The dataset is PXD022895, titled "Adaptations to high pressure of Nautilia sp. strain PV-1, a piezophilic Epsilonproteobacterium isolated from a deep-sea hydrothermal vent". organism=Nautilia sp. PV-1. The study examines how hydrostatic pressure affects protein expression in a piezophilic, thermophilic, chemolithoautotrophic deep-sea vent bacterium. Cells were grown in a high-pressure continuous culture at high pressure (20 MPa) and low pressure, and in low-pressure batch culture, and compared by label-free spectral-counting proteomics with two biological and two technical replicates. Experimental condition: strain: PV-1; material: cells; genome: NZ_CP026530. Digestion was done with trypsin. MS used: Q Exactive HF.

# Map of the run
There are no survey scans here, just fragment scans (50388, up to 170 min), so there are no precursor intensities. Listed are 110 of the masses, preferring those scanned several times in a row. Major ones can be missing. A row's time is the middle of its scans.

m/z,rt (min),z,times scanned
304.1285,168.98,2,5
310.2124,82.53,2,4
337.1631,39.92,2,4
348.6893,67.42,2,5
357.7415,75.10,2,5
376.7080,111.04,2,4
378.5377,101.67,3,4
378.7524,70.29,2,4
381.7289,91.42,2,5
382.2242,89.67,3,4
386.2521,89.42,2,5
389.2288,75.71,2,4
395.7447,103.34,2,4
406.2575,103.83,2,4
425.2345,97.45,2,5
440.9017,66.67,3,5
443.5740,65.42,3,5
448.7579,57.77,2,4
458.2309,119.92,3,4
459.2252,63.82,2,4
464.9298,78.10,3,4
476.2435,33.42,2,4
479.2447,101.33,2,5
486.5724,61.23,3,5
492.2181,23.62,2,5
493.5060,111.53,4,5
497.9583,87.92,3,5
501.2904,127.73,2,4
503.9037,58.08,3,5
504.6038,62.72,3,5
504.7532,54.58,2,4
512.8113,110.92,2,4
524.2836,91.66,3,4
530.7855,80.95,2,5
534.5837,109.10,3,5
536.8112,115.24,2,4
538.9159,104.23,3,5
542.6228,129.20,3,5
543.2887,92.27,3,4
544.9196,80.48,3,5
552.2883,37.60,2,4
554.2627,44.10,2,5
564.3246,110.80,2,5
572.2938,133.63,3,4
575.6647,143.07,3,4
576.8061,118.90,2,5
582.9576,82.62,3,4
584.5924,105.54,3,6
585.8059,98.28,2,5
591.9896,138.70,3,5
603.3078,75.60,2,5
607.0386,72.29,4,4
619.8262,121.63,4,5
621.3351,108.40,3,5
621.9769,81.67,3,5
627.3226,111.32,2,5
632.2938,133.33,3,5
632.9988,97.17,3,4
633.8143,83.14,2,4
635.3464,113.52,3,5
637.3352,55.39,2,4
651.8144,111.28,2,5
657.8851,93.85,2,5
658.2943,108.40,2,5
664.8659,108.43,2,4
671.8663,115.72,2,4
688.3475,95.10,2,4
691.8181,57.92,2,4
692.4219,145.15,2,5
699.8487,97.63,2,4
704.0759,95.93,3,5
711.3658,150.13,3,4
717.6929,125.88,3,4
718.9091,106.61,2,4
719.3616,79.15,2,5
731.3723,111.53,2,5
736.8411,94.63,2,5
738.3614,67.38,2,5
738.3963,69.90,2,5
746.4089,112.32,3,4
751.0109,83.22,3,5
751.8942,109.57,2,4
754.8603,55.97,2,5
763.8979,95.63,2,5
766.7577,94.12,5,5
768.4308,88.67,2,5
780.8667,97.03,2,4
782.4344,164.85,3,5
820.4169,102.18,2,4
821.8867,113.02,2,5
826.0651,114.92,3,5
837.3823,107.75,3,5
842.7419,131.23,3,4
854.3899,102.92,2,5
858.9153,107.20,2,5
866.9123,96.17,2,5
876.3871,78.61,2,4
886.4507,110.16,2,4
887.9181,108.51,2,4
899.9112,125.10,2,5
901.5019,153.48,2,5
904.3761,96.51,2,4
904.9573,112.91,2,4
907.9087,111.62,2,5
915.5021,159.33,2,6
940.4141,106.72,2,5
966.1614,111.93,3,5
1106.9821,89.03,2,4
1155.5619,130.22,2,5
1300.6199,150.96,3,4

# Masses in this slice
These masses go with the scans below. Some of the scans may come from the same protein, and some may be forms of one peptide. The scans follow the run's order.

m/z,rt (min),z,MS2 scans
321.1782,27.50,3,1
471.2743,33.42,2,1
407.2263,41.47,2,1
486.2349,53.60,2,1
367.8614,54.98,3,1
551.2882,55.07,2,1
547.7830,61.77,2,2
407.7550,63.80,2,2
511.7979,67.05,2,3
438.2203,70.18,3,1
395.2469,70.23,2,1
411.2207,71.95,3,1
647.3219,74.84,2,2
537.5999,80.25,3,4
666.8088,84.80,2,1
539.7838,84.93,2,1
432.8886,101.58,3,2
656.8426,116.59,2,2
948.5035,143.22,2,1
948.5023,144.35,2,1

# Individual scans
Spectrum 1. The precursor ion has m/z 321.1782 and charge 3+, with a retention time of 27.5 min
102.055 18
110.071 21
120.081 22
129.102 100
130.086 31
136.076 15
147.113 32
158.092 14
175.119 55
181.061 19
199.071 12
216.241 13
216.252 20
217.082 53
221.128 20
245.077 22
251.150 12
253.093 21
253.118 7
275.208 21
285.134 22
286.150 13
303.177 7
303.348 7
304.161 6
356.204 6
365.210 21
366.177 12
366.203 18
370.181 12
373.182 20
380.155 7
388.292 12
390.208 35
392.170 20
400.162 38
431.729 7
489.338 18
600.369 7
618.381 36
What each peak is: 129.102 is y1-H2O; 618.381 is y5; 147.113 is y1; 130.086 is y1-NH3; 365.210 is y6-H2O²⁺; 275.208 is y2; 489.338 is y4; 102.055 is imm(E); 388.292 is y3; 600.369 is y5-H2O; 431.729 is y7²⁺
Best match: VDEETLKK
How sure: 98%
Could also be: n/a
From: Phosphoribosylformylglycinamidine synthase subunit PurQ (purQ, B9L8V3, Nautilia profundicola)

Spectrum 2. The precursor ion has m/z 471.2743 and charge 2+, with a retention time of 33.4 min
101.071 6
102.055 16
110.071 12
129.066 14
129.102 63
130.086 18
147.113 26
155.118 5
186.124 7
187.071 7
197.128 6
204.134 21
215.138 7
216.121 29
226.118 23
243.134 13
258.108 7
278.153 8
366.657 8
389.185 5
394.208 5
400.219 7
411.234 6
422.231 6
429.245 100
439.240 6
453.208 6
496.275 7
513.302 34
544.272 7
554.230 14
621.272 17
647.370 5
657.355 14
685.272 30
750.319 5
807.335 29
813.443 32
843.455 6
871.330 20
What each peak is: 429.245 is y4; 129.102 is y1-H2O; 513.302 is b5; 813.443 is y8; 147.113 is y1; 226.118 is internal-PQ; 204.134 is y2; 130.086 is y1-NH3; 657.355 is y6; 496.275 is b5-NH3; 544.272 is y5; 186.124 is b2; 411.234 is y4-H2O; 101.071 is imm(Q)
Best match: KGVLDPQGK
How sure: 99%
Could also be: n/a
From: Phosphoribosylformylglycinamidine synthase subunit PurS (purS, B9L8V4, Nautilia profundicola)

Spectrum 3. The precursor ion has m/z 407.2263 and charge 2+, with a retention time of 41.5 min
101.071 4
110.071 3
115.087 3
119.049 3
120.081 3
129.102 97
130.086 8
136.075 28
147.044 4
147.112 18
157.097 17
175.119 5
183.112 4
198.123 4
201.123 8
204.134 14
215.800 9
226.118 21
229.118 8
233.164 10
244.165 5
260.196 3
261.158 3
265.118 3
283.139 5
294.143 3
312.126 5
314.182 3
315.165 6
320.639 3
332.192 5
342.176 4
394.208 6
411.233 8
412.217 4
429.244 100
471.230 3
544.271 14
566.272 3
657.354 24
Against scan 2, this peptide measures about 128.10 Da lighter. Recurring here: that scan's y1, y2, y4, y5 and y6.
What each peak is: 429.244 is y4; 129.102 is a2; 657.354 is y6; 226.118 is internal-PQ; 147.112 is y1; 157.097 is b2; 544.271 is y5; 204.134 is y2; 411.233 is y4-H2O; 201.123 is internal-LD-CO; 130.086 is y1-NH3; 229.118 is internal-LD; 315.165 is y3-NH3; 332.192 is y3; 283.139 is internal-PQG; 101.071 is imm(Q); 412.217 is y4-NH3; 198.123 is internal-PQ-CO; 314.182 is y3-H2O
Best match: GVLDPQGK
How sure: 99%
Could also be: n/a
From: Phosphoribosylformylglycinamidine synthase subunit PurS (purS, B9L8V4, Nautilia profundicola)

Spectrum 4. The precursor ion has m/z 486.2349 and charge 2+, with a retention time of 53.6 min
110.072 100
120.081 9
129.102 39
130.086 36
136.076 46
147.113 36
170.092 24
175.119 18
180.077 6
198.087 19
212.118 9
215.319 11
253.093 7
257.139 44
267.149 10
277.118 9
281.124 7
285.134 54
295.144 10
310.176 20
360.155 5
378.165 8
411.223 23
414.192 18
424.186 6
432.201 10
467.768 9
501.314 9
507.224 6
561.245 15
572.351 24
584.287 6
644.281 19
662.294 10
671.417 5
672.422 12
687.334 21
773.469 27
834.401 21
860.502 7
What each peak is: 110.072 is imm(H); 285.134 is b2; 136.076 is imm(Y); 257.139 is a2; 129.102 is y1-H2O; 147.113 is y1; 130.086 is y1-NH3; 411.223 is y3; 687.334 is y5; 834.401 is y6; 310.176 is y2; 644.281 is b5-H2O; 414.192 is b3-H2O; 561.245 is b4; 267.149 is internal-FF-CO; 295.144 is internal-FF; 662.294 is b5; 432.201 is b3; 120.081 is imm(F); 277.118 is internal-FE; 378.165 is internal-FET; 281.124 is b4²⁺; 424.186 is internal-FFE; 360.155 is internal-FET-H2O
Best match: HFFETYK
How sure: 99%
Could also be: n/a
From: Inorganic pyrophosphatase (ppa, B9L9V2, Nautilia profundicola)

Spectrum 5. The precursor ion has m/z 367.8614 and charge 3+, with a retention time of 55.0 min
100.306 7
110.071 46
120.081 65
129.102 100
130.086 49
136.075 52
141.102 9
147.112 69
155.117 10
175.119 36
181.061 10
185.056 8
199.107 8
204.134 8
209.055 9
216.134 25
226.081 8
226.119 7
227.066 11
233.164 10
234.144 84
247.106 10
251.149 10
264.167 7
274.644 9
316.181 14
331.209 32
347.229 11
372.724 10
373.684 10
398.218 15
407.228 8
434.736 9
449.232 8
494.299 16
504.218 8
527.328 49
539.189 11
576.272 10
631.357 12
What each peak is: 129.102 is y1-H2O; 234.144 is y2; 147.112 is y1; 120.081 is imm(F); 130.086 is y1-NH3; 110.071 is imm(H); 216.134 is y2-H2O; 494.299 is y4; 398.218 is internal-LHF; 316.181 is y5²⁺; 631.357 is y5; 347.229 is y3; 227.066 is b2-NH3; 251.149 is internal-LH; 372.724 is y6²⁺; 226.081 is b2-H2O
Best match: NENLHFISK
How sure: 99%
Could also be: n/a
From: Phosphoribosylformylglycinamidine synthase subunit PurQ (purQ, B9L8V3, Nautilia profundicola)

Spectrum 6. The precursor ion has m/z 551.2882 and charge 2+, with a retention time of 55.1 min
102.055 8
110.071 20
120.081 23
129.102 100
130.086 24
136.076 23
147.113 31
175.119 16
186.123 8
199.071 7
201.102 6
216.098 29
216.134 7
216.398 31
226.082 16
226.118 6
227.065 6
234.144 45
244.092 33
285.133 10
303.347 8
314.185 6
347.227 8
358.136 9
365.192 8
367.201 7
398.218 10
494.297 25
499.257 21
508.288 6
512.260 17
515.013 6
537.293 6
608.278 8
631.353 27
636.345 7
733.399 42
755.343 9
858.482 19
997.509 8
The same neutral mass as scan 5, at another charge and at about the same time. Recurring here: scan 5's y1, y2, y3, y4 and y5.
What each peak is: 129.102 is y1-H2O; 234.144 is y2; 244.092 is b2; 147.113 is y1; 216.098 is a2; 631.353 is y5; 494.297 is y4; 130.086 is y1-NH3; 120.081 is imm(F); 110.071 is imm(H); 858.482 is y7; 512.260 is internal-NLHF; 226.082 is b2-H2O; 398.218 is internal-LHF; 285.133 is internal-HF; 358.136 is b3; 755.343 is b6; 347.227 is y3; 102.055 is imm(E); 608.278 is b5; 365.192 is internal-NLH; 216.134 is y2-H2O; 227.065 is b2-NH3
Best match: NENLHFISK
How sure: 99%
Could also be: n/a
From: Phosphoribosylformylglycinamidine synthase subunit PurQ (purQ, B9L8V3, Nautilia profundicola)

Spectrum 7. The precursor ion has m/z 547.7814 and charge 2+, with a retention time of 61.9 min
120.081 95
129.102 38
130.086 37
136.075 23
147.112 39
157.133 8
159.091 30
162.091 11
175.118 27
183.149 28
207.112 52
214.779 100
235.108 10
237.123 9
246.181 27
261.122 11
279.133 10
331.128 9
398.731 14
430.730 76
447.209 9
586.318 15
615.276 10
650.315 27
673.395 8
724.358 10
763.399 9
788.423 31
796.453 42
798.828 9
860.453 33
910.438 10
What each peak is: 120.081 is imm(F); 430.730 is y7²⁺; 207.112 is a2; 796.453 is y7-CH4SO; 147.112 is y1; 129.102 is y1-H2O; 130.086 is y1-NH3; 860.453 is y7; 246.181 is y2; 650.315 is y5; 586.318 is y5-CH4SO; 398.731 is y7-CH4SO²⁺; 235.108 is b2; 615.276 is internal-PIM(ox)QE; 763.399 is y6
Best match: FSPIM(ox)QEVK
How sure: 99%
Could also be: n/a
From: Phosphoribosylformylglycinamidine synthase subunit PurQ (purQ, B9L8V3, Nautilia profundicola)

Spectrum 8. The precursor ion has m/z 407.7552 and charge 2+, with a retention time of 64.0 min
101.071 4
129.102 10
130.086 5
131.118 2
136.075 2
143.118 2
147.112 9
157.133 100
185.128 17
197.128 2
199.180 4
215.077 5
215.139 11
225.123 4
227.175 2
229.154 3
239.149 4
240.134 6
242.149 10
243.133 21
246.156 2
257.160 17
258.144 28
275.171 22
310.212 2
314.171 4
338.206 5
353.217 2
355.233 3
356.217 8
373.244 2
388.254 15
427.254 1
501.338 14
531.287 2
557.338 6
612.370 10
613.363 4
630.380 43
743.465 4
What each peak is: 157.133 is a2; 630.380 is y5; 258.144 is y2-NH3; 275.171 is y2; 243.133 is internal-IE; 185.128 is b2; 257.160 is y2-H2O; 388.254 is y3; 501.338 is y4; 215.139 is internal-IE-CO; 242.149 is internal-IQ; 612.370 is y5-H2O; 129.102 is y1-H2O; 147.112 is y1; 356.217 is internal-IEL; 130.086 is y1-NH3; 338.206 is internal-IEL-H2O; 225.123 is internal-IE-H2O; 314.171 is b3; 101.071 is imm(Q); 199.180 is internal-LI-CO; 743.465 is y6; 355.233 is internal-LIQ; 227.175 is internal-LI; 427.254 is b4
Best match: AIELIQK
How sure: 75%
Could also be: ALEILQK 25%
I/L variants: identical fragment masses.
From: Inorganic pyrophosphatase (ppa, B9L9V2, Nautilia profundicola)

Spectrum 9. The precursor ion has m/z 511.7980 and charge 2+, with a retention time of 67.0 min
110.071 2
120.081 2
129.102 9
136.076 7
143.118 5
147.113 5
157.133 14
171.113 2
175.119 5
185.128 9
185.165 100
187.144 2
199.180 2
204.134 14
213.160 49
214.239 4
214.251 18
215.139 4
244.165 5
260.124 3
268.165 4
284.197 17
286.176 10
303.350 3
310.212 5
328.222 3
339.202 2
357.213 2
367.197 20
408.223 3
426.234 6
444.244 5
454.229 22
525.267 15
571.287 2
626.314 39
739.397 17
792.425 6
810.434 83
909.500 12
What each peak is: 185.165 is a2; 810.434 is y8; 213.160 is b2; 626.314 is y6; 454.229 is y4; 367.197 is y3; 739.397 is y7; 284.197 is b3; 525.267 is y5; 204.134 is y2; 157.133 is internal-AI-CO; 909.500 is y9; 286.176 is internal-AIT; 129.102 is y1-H2O; 185.128 is internal-AI; 136.076 is imm(Y); 792.425 is y8-H2O; 147.113 is y1; 143.118 is internal-VA-CO; 268.165 is internal-AIT-H2O; 215.139 is internal-IT; 260.124 is internal-TAS; 357.213 is internal-AITA; 171.113 is internal-VA; 187.144 is internal-IT-CO
Best match: IVAITASYGK
How sure: 99%
Could also be: n/a
From: D-alanyl-d-alanine-adding enzyme (NAMH_0943, B9L9N7, Nautilia profundicola)

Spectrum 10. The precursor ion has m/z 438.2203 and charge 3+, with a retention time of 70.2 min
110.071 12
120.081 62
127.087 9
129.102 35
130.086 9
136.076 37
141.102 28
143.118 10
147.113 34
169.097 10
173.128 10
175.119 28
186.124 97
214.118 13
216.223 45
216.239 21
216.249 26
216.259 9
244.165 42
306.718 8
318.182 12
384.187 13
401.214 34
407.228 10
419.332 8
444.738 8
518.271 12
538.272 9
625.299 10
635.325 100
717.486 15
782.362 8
What each peak is: 635.325 is y5; 186.124 is a2; 120.081 is imm(F); 401.214 is y3; 175.119 is y1; 384.187 is y3-NH3; 214.118 is b2; 110.071 is imm(H); 318.182 is internal-FGL; 538.272 is y4; 782.362 is y6
Best match: NVFGLM(ox)PHPER
How sure: 99%
Could also be: n/a
From: Phosphoribosylformylglycinamidine synthase subunit PurQ (purQ, B9L8V3, Nautilia profundicola)

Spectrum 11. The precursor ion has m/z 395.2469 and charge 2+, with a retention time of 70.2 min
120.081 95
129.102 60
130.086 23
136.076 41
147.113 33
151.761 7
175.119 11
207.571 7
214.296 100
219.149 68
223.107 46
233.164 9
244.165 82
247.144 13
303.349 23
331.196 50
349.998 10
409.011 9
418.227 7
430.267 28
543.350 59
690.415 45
What each peak is: 120.081 is imm(F); 244.165 is y2; 219.149 is a2; 129.102 is y1-H2O; 543.350 is y5; 331.196 is y3; 690.415 is y6; 147.113 is y1; 430.267 is y4; 130.086 is y1-NH3; 247.144 is b2
Best match: VFIVSPK
How sure: 99%
Could also be: n/a
From: Riboflavin biosynthesis protein RibD (ribD, B9L6E0, Nautilia profundicola)

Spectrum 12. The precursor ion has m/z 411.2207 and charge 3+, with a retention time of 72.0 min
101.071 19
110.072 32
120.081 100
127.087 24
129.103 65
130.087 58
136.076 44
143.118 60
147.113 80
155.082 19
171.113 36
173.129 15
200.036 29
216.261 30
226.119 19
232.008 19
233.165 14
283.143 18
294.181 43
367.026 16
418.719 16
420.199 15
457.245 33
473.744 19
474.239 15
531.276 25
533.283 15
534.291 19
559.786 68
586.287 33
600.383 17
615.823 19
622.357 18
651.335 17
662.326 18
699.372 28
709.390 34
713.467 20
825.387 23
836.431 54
What each peak is: 120.081 is imm(F); 147.113 is y1; 559.786 is y9²⁺; 129.103 is y1-H2O; 143.118 is a2; 130.087 is y1-NH3; 836.431 is y6; 136.076 is imm(Y); 294.181 is y2; 171.113 is b2; 457.245 is y3; 586.287 is y4; 110.072 is imm(H); 699.372 is y5; 531.276 is y8²⁺; 127.087 is internal-GP-CO; 473.744 is y7-H2O²⁺; 226.119 is internal-PQ; 155.082 is internal-GP; 101.071 is imm(Q); 418.719 is y6²⁺; 420.199 is internal-GPQH; 474.239 is y7-NH3²⁺; 533.283 is b5
Best match: IGPQHIEYFK
How sure: 99%
Could also be: n/a
From: D-alanyl-d-alanine-adding enzyme (NAMH_0943, B9L9N7, Nautilia profundicola)

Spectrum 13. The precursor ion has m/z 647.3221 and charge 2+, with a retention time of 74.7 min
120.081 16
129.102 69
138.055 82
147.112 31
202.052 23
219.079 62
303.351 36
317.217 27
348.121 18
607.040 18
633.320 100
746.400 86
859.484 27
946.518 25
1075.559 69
What each peak is: 633.320 is y7; 746.400 is y8; 1075.559 is y11; 129.102 is y1-H2O; 219.079 is b2; 147.112 is y1; 317.217 is y3; 859.484 is y9; 946.518 is y10; 348.121 is b3
Best match: AM(ox)ESLLGGSDGIK
How sure: 99%
Could also be: n/a
From: Phosphoribosylformylglycinamidine synthase subunit PurQ (purQ, B9L8V3, Nautilia profundicola)

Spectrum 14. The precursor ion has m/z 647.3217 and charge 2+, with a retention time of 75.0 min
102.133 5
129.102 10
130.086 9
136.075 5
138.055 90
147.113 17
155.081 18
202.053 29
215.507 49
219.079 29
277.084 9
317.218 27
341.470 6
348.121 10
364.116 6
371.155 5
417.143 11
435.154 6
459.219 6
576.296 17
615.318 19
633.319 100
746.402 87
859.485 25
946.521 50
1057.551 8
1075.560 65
Same precursor as scan 13 and at about the same time. Shared peaks include scan 13's b3, y1, y3, y7, y8, y9, y10 and y11.
What each peak is: 633.319 is y7; 746.402 is y8; 1075.560 is y11; 946.521 is y10; 219.079 is b2; 317.218 is y3; 859.485 is y9; 615.318 is parent-CH4SO²⁺; 155.081 is b2-CH4SO; 147.113 is y1; 576.296 is y6; 417.143 is b4-H2O; 129.102 is y1-H2O; 348.121 is b3; 130.086 is y1-NH3; 277.084 is internal-M(ox)E; 1057.551 is y11-H2O; 435.154 is b4; 364.116 is internal-M(ox)ES; 371.155 is b4-CH4SO
Best match: AM(ox)ESLLGGSDGIK
How sure: 99%
Could also be: n/a
From: Phosphoribosylformylglycinamidine synthase subunit PurQ (purQ, B9L8V3, Nautilia profundicola)

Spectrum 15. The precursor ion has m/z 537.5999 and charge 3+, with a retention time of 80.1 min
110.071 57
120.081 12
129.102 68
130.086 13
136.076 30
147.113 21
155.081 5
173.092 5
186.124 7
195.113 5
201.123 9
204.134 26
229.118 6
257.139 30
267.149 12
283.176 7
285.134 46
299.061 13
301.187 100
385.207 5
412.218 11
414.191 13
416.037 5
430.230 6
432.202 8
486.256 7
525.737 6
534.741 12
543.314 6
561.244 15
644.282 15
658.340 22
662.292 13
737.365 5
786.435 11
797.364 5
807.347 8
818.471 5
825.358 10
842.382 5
Compared with scan 4, the neutral mass is about 639.32 Da heavier. Recurring here: scan 4's b2, b3, b4, b5 and y1.
What each peak is: 301.187 is y3; 129.102 is y1-H2O; 110.071 is imm(H); 285.134 is b2; 136.076 is imm(Y); 257.139 is a2; 204.134 is y2; 658.340 is y6; 147.113 is y1; 561.244 is b4; 644.282 is b5-H2O; 130.086 is y1-NH3; 414.191 is b3-H2O; 662.292 is b5; 120.081 is imm(F); 534.741 is b8²⁺; 412.218 is y4-H2O; 786.435 is y7; 825.358 is b6; 201.123 is internal-DL-CO; 432.202 is b3; 807.347 is b6-H2O; 186.124 is y2-H2O; 283.176 is y3-H2O; 486.256 is internal-KDLE; 430.230 is y4; 543.314 is y5; 229.118 is internal-DL; 525.737 is b8-H2O²⁺; 797.364 is a6; 385.207 is y7-NH3²⁺; 155.081 is internal-PG; 737.365 is y12²⁺
Best match: HFFETYKDLEPGK
How sure: 99%
Could also be: n/a
From: Inorganic pyrophosphatase (ppa, B9L9V2, Nautilia profundicola)

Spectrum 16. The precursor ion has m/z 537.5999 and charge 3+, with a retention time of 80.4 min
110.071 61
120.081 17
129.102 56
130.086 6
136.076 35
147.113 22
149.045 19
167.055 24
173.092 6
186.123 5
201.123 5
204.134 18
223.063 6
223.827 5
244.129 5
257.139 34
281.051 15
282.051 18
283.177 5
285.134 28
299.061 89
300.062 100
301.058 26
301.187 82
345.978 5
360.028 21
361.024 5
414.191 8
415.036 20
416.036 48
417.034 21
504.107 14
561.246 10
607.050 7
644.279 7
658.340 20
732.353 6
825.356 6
Same precursor as scan 15 and at about the same time. The peaks in common include that scan's b2, b4, b6, y1, y2, y3 and y6.
What each peak is: 301.187 is y3; 110.071 is imm(H); 129.102 is y1-H2O; 136.076 is imm(Y); 257.139 is a2; 285.134 is b2; 147.113 is y1; 658.340 is y6; 204.134 is y2; 120.081 is imm(F); 561.246 is b4; 414.191 is b3-H2O; 644.279 is b5-H2O; 130.086 is y1-NH3; 825.356 is b6; 283.177 is y3-H2O; 186.123 is y2-H2O; 244.129 is internal-KD
Best match: HFFETYKDLEPGK
How sure: 99%
Could also be: n/a
From: Inorganic pyrophosphatase (ppa, B9L9V2, Nautilia profundicola)

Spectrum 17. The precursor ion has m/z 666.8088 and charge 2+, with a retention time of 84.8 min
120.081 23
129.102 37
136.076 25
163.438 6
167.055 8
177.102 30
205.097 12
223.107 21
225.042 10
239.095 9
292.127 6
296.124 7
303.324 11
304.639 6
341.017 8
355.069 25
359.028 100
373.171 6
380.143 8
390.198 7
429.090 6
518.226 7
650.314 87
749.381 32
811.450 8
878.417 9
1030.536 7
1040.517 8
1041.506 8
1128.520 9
What each peak is: 650.314 is y5; 129.102 is y1-H2O; 749.381 is y6; 177.102 is a2; 136.076 is imm(Y); 120.081 is imm(F); 205.097 is b2; 1128.520 is y9; 878.417 is y7; 380.143 is internal-SYE; 390.198 is y3; 373.171 is y3-NH3; 292.127 is b3
Best match: GFSYEVPYNEK
How sure: 99%
Could also be: n/a
From: D-alanyl-d-alanine-adding enzyme (NAMH_0943, B9L9N7, Nautilia profundicola)

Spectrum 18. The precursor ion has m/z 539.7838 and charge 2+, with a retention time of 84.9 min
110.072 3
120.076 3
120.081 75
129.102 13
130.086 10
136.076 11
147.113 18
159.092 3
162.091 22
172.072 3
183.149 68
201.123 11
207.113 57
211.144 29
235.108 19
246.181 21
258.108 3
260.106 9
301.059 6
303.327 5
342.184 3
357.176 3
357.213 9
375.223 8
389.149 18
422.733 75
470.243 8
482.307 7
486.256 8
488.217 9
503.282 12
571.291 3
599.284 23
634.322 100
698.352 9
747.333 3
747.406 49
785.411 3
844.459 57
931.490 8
Against scan 7, this peptide measures about 16.00 Da lighter. The peaks in common include scan 7's b2, y1 and y2. Moved by the same mass, divided by the ion's charge: that scan's y5 to 634.322, y6 to 747.406, y7 to 844.459, y7²⁺ to 422.733.
What each peak is: 634.322 is y5; 120.081 is imm(F); 422.733 is y7²⁺; 183.149 is internal-PI-CO; 207.113 is a2; 844.459 is y7; 747.406 is y6; 211.144 is internal-PI; 599.284 is internal-PIMQE; 246.181 is y2; 235.108 is b2; 389.149 is internal-MQE; 147.113 is y1; 129.102 is y1-H2O; 503.282 is y4; 130.086 is y1-NH3; 698.352 is internal-PIMQEV; 488.217 is internal-MQEV; 260.106 is internal-MQ; 357.213 is y3-H2O; 486.256 is y4-NH3; 375.223 is y3; 470.243 is internal-PIMQ; 931.490 is y8; 258.108 is internal-QE; 342.184 is internal-PIM; 357.176 is internal-QEV
Best match: FSPIMQEVK
How sure: 99%
Could also be: n/a
From: Phosphoribosylformylglycinamidine synthase subunit PurQ (purQ, B9L8V3, Nautilia profundicola)

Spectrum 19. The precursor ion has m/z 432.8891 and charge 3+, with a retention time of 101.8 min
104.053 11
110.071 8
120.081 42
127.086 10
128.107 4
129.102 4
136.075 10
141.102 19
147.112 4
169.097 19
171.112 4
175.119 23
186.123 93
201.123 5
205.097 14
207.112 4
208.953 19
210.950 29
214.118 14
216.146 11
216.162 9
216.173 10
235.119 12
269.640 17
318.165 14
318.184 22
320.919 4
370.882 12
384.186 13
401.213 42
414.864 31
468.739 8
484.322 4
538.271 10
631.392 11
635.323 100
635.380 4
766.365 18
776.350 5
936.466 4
Against scan 10, the neutral mass is about 15.99 Da lighter. Recurring here: that scan's b2, y1, y3, y4 and y5. Moved by the same mass: that scan's y6 to 766.365.
What each peak is: 635.323 is y5; 186.123 is a2; 120.081 is imm(F); 401.213 is y3; 175.119 is y1; 766.365 is y6; 269.640 is y4²⁺; 318.165 is y5²⁺; 214.118 is b2; 205.097 is internal-FG; 384.186 is y3-NH3; 235.119 is internal-PH; 104.053 is imm(M); 538.271 is y4; 468.739 is y8²⁺; 110.071 is imm(H); 936.466 is y8; 171.112 is internal-GL
Best match: NVFGLMPHPER
How sure: 99%
Could also be: n/a
From: Phosphoribosylformylglycinamidine synthase subunit PurQ (purQ, B9L8V3, Nautilia profundicola)

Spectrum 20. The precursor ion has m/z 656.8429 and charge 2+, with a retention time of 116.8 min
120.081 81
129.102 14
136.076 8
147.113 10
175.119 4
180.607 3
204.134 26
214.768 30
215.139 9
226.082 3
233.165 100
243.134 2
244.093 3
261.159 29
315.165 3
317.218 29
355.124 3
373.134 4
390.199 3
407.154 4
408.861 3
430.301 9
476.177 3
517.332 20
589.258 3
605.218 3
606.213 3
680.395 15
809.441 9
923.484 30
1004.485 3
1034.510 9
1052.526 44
What each peak is: 233.165 is a2; 120.081 is imm(F); 1052.526 is y9; 923.484 is y8; 261.159 is b2; 317.218 is y3; 204.134 is y2; 517.332 is y5; 680.395 is y6; 129.102 is y1-H2O; 147.113 is y1; 1034.510 is y9-H2O; 215.139 is internal-LE-CO; 809.441 is y7; 430.301 is y4; 136.076 is imm(Y); 373.134 is internal-ENE; 407.154 is internal-NEY; 244.093 is internal-EN; 390.199 is b3; 226.082 is internal-EN-H2O; 355.124 is internal-ENE-H2O; 243.134 is internal-LE
Best match: FLENEYSILGK
How sure: 99%
Could also be: n/a
From: D-alanyl-d-alanine-adding enzyme (NAMH_0943, B9L9N7, Nautilia profundicola)

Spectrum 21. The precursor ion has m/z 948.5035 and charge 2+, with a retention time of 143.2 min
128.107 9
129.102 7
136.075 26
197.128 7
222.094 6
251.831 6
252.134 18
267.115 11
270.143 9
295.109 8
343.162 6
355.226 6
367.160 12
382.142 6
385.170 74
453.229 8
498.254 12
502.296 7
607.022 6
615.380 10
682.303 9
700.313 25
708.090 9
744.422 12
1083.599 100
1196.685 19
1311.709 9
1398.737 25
What each peak is: 1083.599 is y9; 385.170 is b3; 700.313 is b6; 1398.737 is y12; 1196.685 is y10; 252.134 is b2-H2O; 498.254 is b4; 744.422 is y6; 367.160 is b3-H2O; 615.380 is y5; 682.303 is b6-H2O; 1311.709 is y11; 128.107 is a1; 270.143 is b2; 129.102 is y1-H2O; 502.296 is y4; 343.162 is internal-NDL
Best match: (ac)-INDLSDLPEIELNQIK
How sure: 85%
Could also be: n/a
From: Inorganic pyrophosphatase (ppa, B9L9V2, Nautilia profundicola)

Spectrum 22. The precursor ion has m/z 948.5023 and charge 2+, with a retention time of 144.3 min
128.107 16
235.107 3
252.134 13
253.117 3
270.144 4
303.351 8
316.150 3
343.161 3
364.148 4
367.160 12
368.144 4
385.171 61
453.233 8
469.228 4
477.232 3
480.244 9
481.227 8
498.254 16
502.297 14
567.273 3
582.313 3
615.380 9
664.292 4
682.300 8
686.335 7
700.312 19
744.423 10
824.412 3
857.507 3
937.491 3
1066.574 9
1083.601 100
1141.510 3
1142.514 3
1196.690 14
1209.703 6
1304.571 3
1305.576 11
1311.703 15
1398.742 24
Same precursor as scan 21. Recurring here: scan 21's b6, y4, y5, y6, y9, y10, y11 and y12.
What each peak is: 1083.601 is y9; 385.171 is b3; 1398.742 is y12; 700.312 is b6; 128.107 is a1; 498.254 is b4; 1311.703 is y11; 502.297 is y4; 1196.690 is y10; 252.134 is b2-H2O; 367.160 is b3-H2O; 744.423 is y6; 1066.574 is y9-NH3; 480.244 is b4-H2O; 615.380 is y5; 682.300 is b6-H2O; 481.227 is b4-NH3; 469.228 is internal-PEIE; 270.144 is b2; 368.144 is b3-NH3; 567.273 is b5-H2O; 253.117 is b2-NH3; 343.161 is internal-NDL; 582.313 is internal-PEIEL; 857.507 is y7; 316.150 is internal-DLS
Best match: (ac)-INDLSDLPEIELNQIK
How sure: 80%
Could also be: n/a
From: Inorganic pyrophosphatase (ppa, B9L9V2, Nautilia profundicola), if the peptide is right

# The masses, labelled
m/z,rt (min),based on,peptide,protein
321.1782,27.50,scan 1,VDEETLKK,purQ
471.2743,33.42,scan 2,KGVLDPQGK,purS
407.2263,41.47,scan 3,GVLDPQGK,purS
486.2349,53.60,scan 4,HFFETYK,ppa
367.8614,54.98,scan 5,NENLHFISK,purQ
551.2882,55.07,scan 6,NENLHFISK,purQ
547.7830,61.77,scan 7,FSPIM(ox)QEVK,purQ
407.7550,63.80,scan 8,AIELIQK (I or L uncertain),ppa
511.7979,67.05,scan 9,IVAITASYGK,D-alanyl-d-alanine-adding enzyme (B9L9N7)
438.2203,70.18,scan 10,NVFGLM(ox)PHPER,purQ
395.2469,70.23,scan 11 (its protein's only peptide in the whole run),VFIVSPK,ribD (rests on one peptide)
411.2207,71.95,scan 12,IGPQHIEYFK,D-alanyl-d-alanine-adding enzyme (B9L9N7)
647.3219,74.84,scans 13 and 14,AM(ox)ESLLGGSDGIK,purQ
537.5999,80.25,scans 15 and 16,HFFETYKDLEPGK,ppa
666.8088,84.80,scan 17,GFSYEVPYNEK,D-alanyl-d-alanine-adding enzyme (B9L9N7)
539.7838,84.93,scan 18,FSPIMQEVK,purQ
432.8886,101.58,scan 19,NVFGLMPHPER,purQ
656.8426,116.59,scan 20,FLENEYSILGK,D-alanyl-d-alanine-adding enzyme (B9L9N7)
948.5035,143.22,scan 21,(ac)-INDLSDLPEIELNQIK,ppa
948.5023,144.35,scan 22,(ac)-INDLSDLPEIELNQIK (uncertain),"ppa, if the peptide is right"

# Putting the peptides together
- Scans 1, 5, 6, 7, 10, 13, 14, 18 and 19: 5 peptides of Phosphoribosylformylglycinamidine synthase subunit PurQ (purQ, B9L8V3, Nautilia profundicola). These scans cover residues 64-72, 104-112, 148-155 and 192-215 of its 222 residues.
- Scans 2 and 3: 2 peptides of Phosphoribosylformylglycinamidine synthase subunit PurS (purS, B9L8V4, Nautilia profundicola). These scans cover residues 11-19 of its 79 residues.
- Scans 4, 8, 15, 16 and 21: 4 peptides of Inorganic pyrophosphatase (ppa, B9L9V2, Nautilia profundicola). These scans cover residues 119-147 and 160-166 of its 172 residues. Scan 22 may belong here too.
- Scans 9, 12, 17 and 20: 4 peptides of D-alanyl-d-alanine-adding enzyme (NAMH_0943, B9L9N7, Nautilia profundicola). These scans cover residues 154-163, 226-246 and 267-277 of its 470 residues.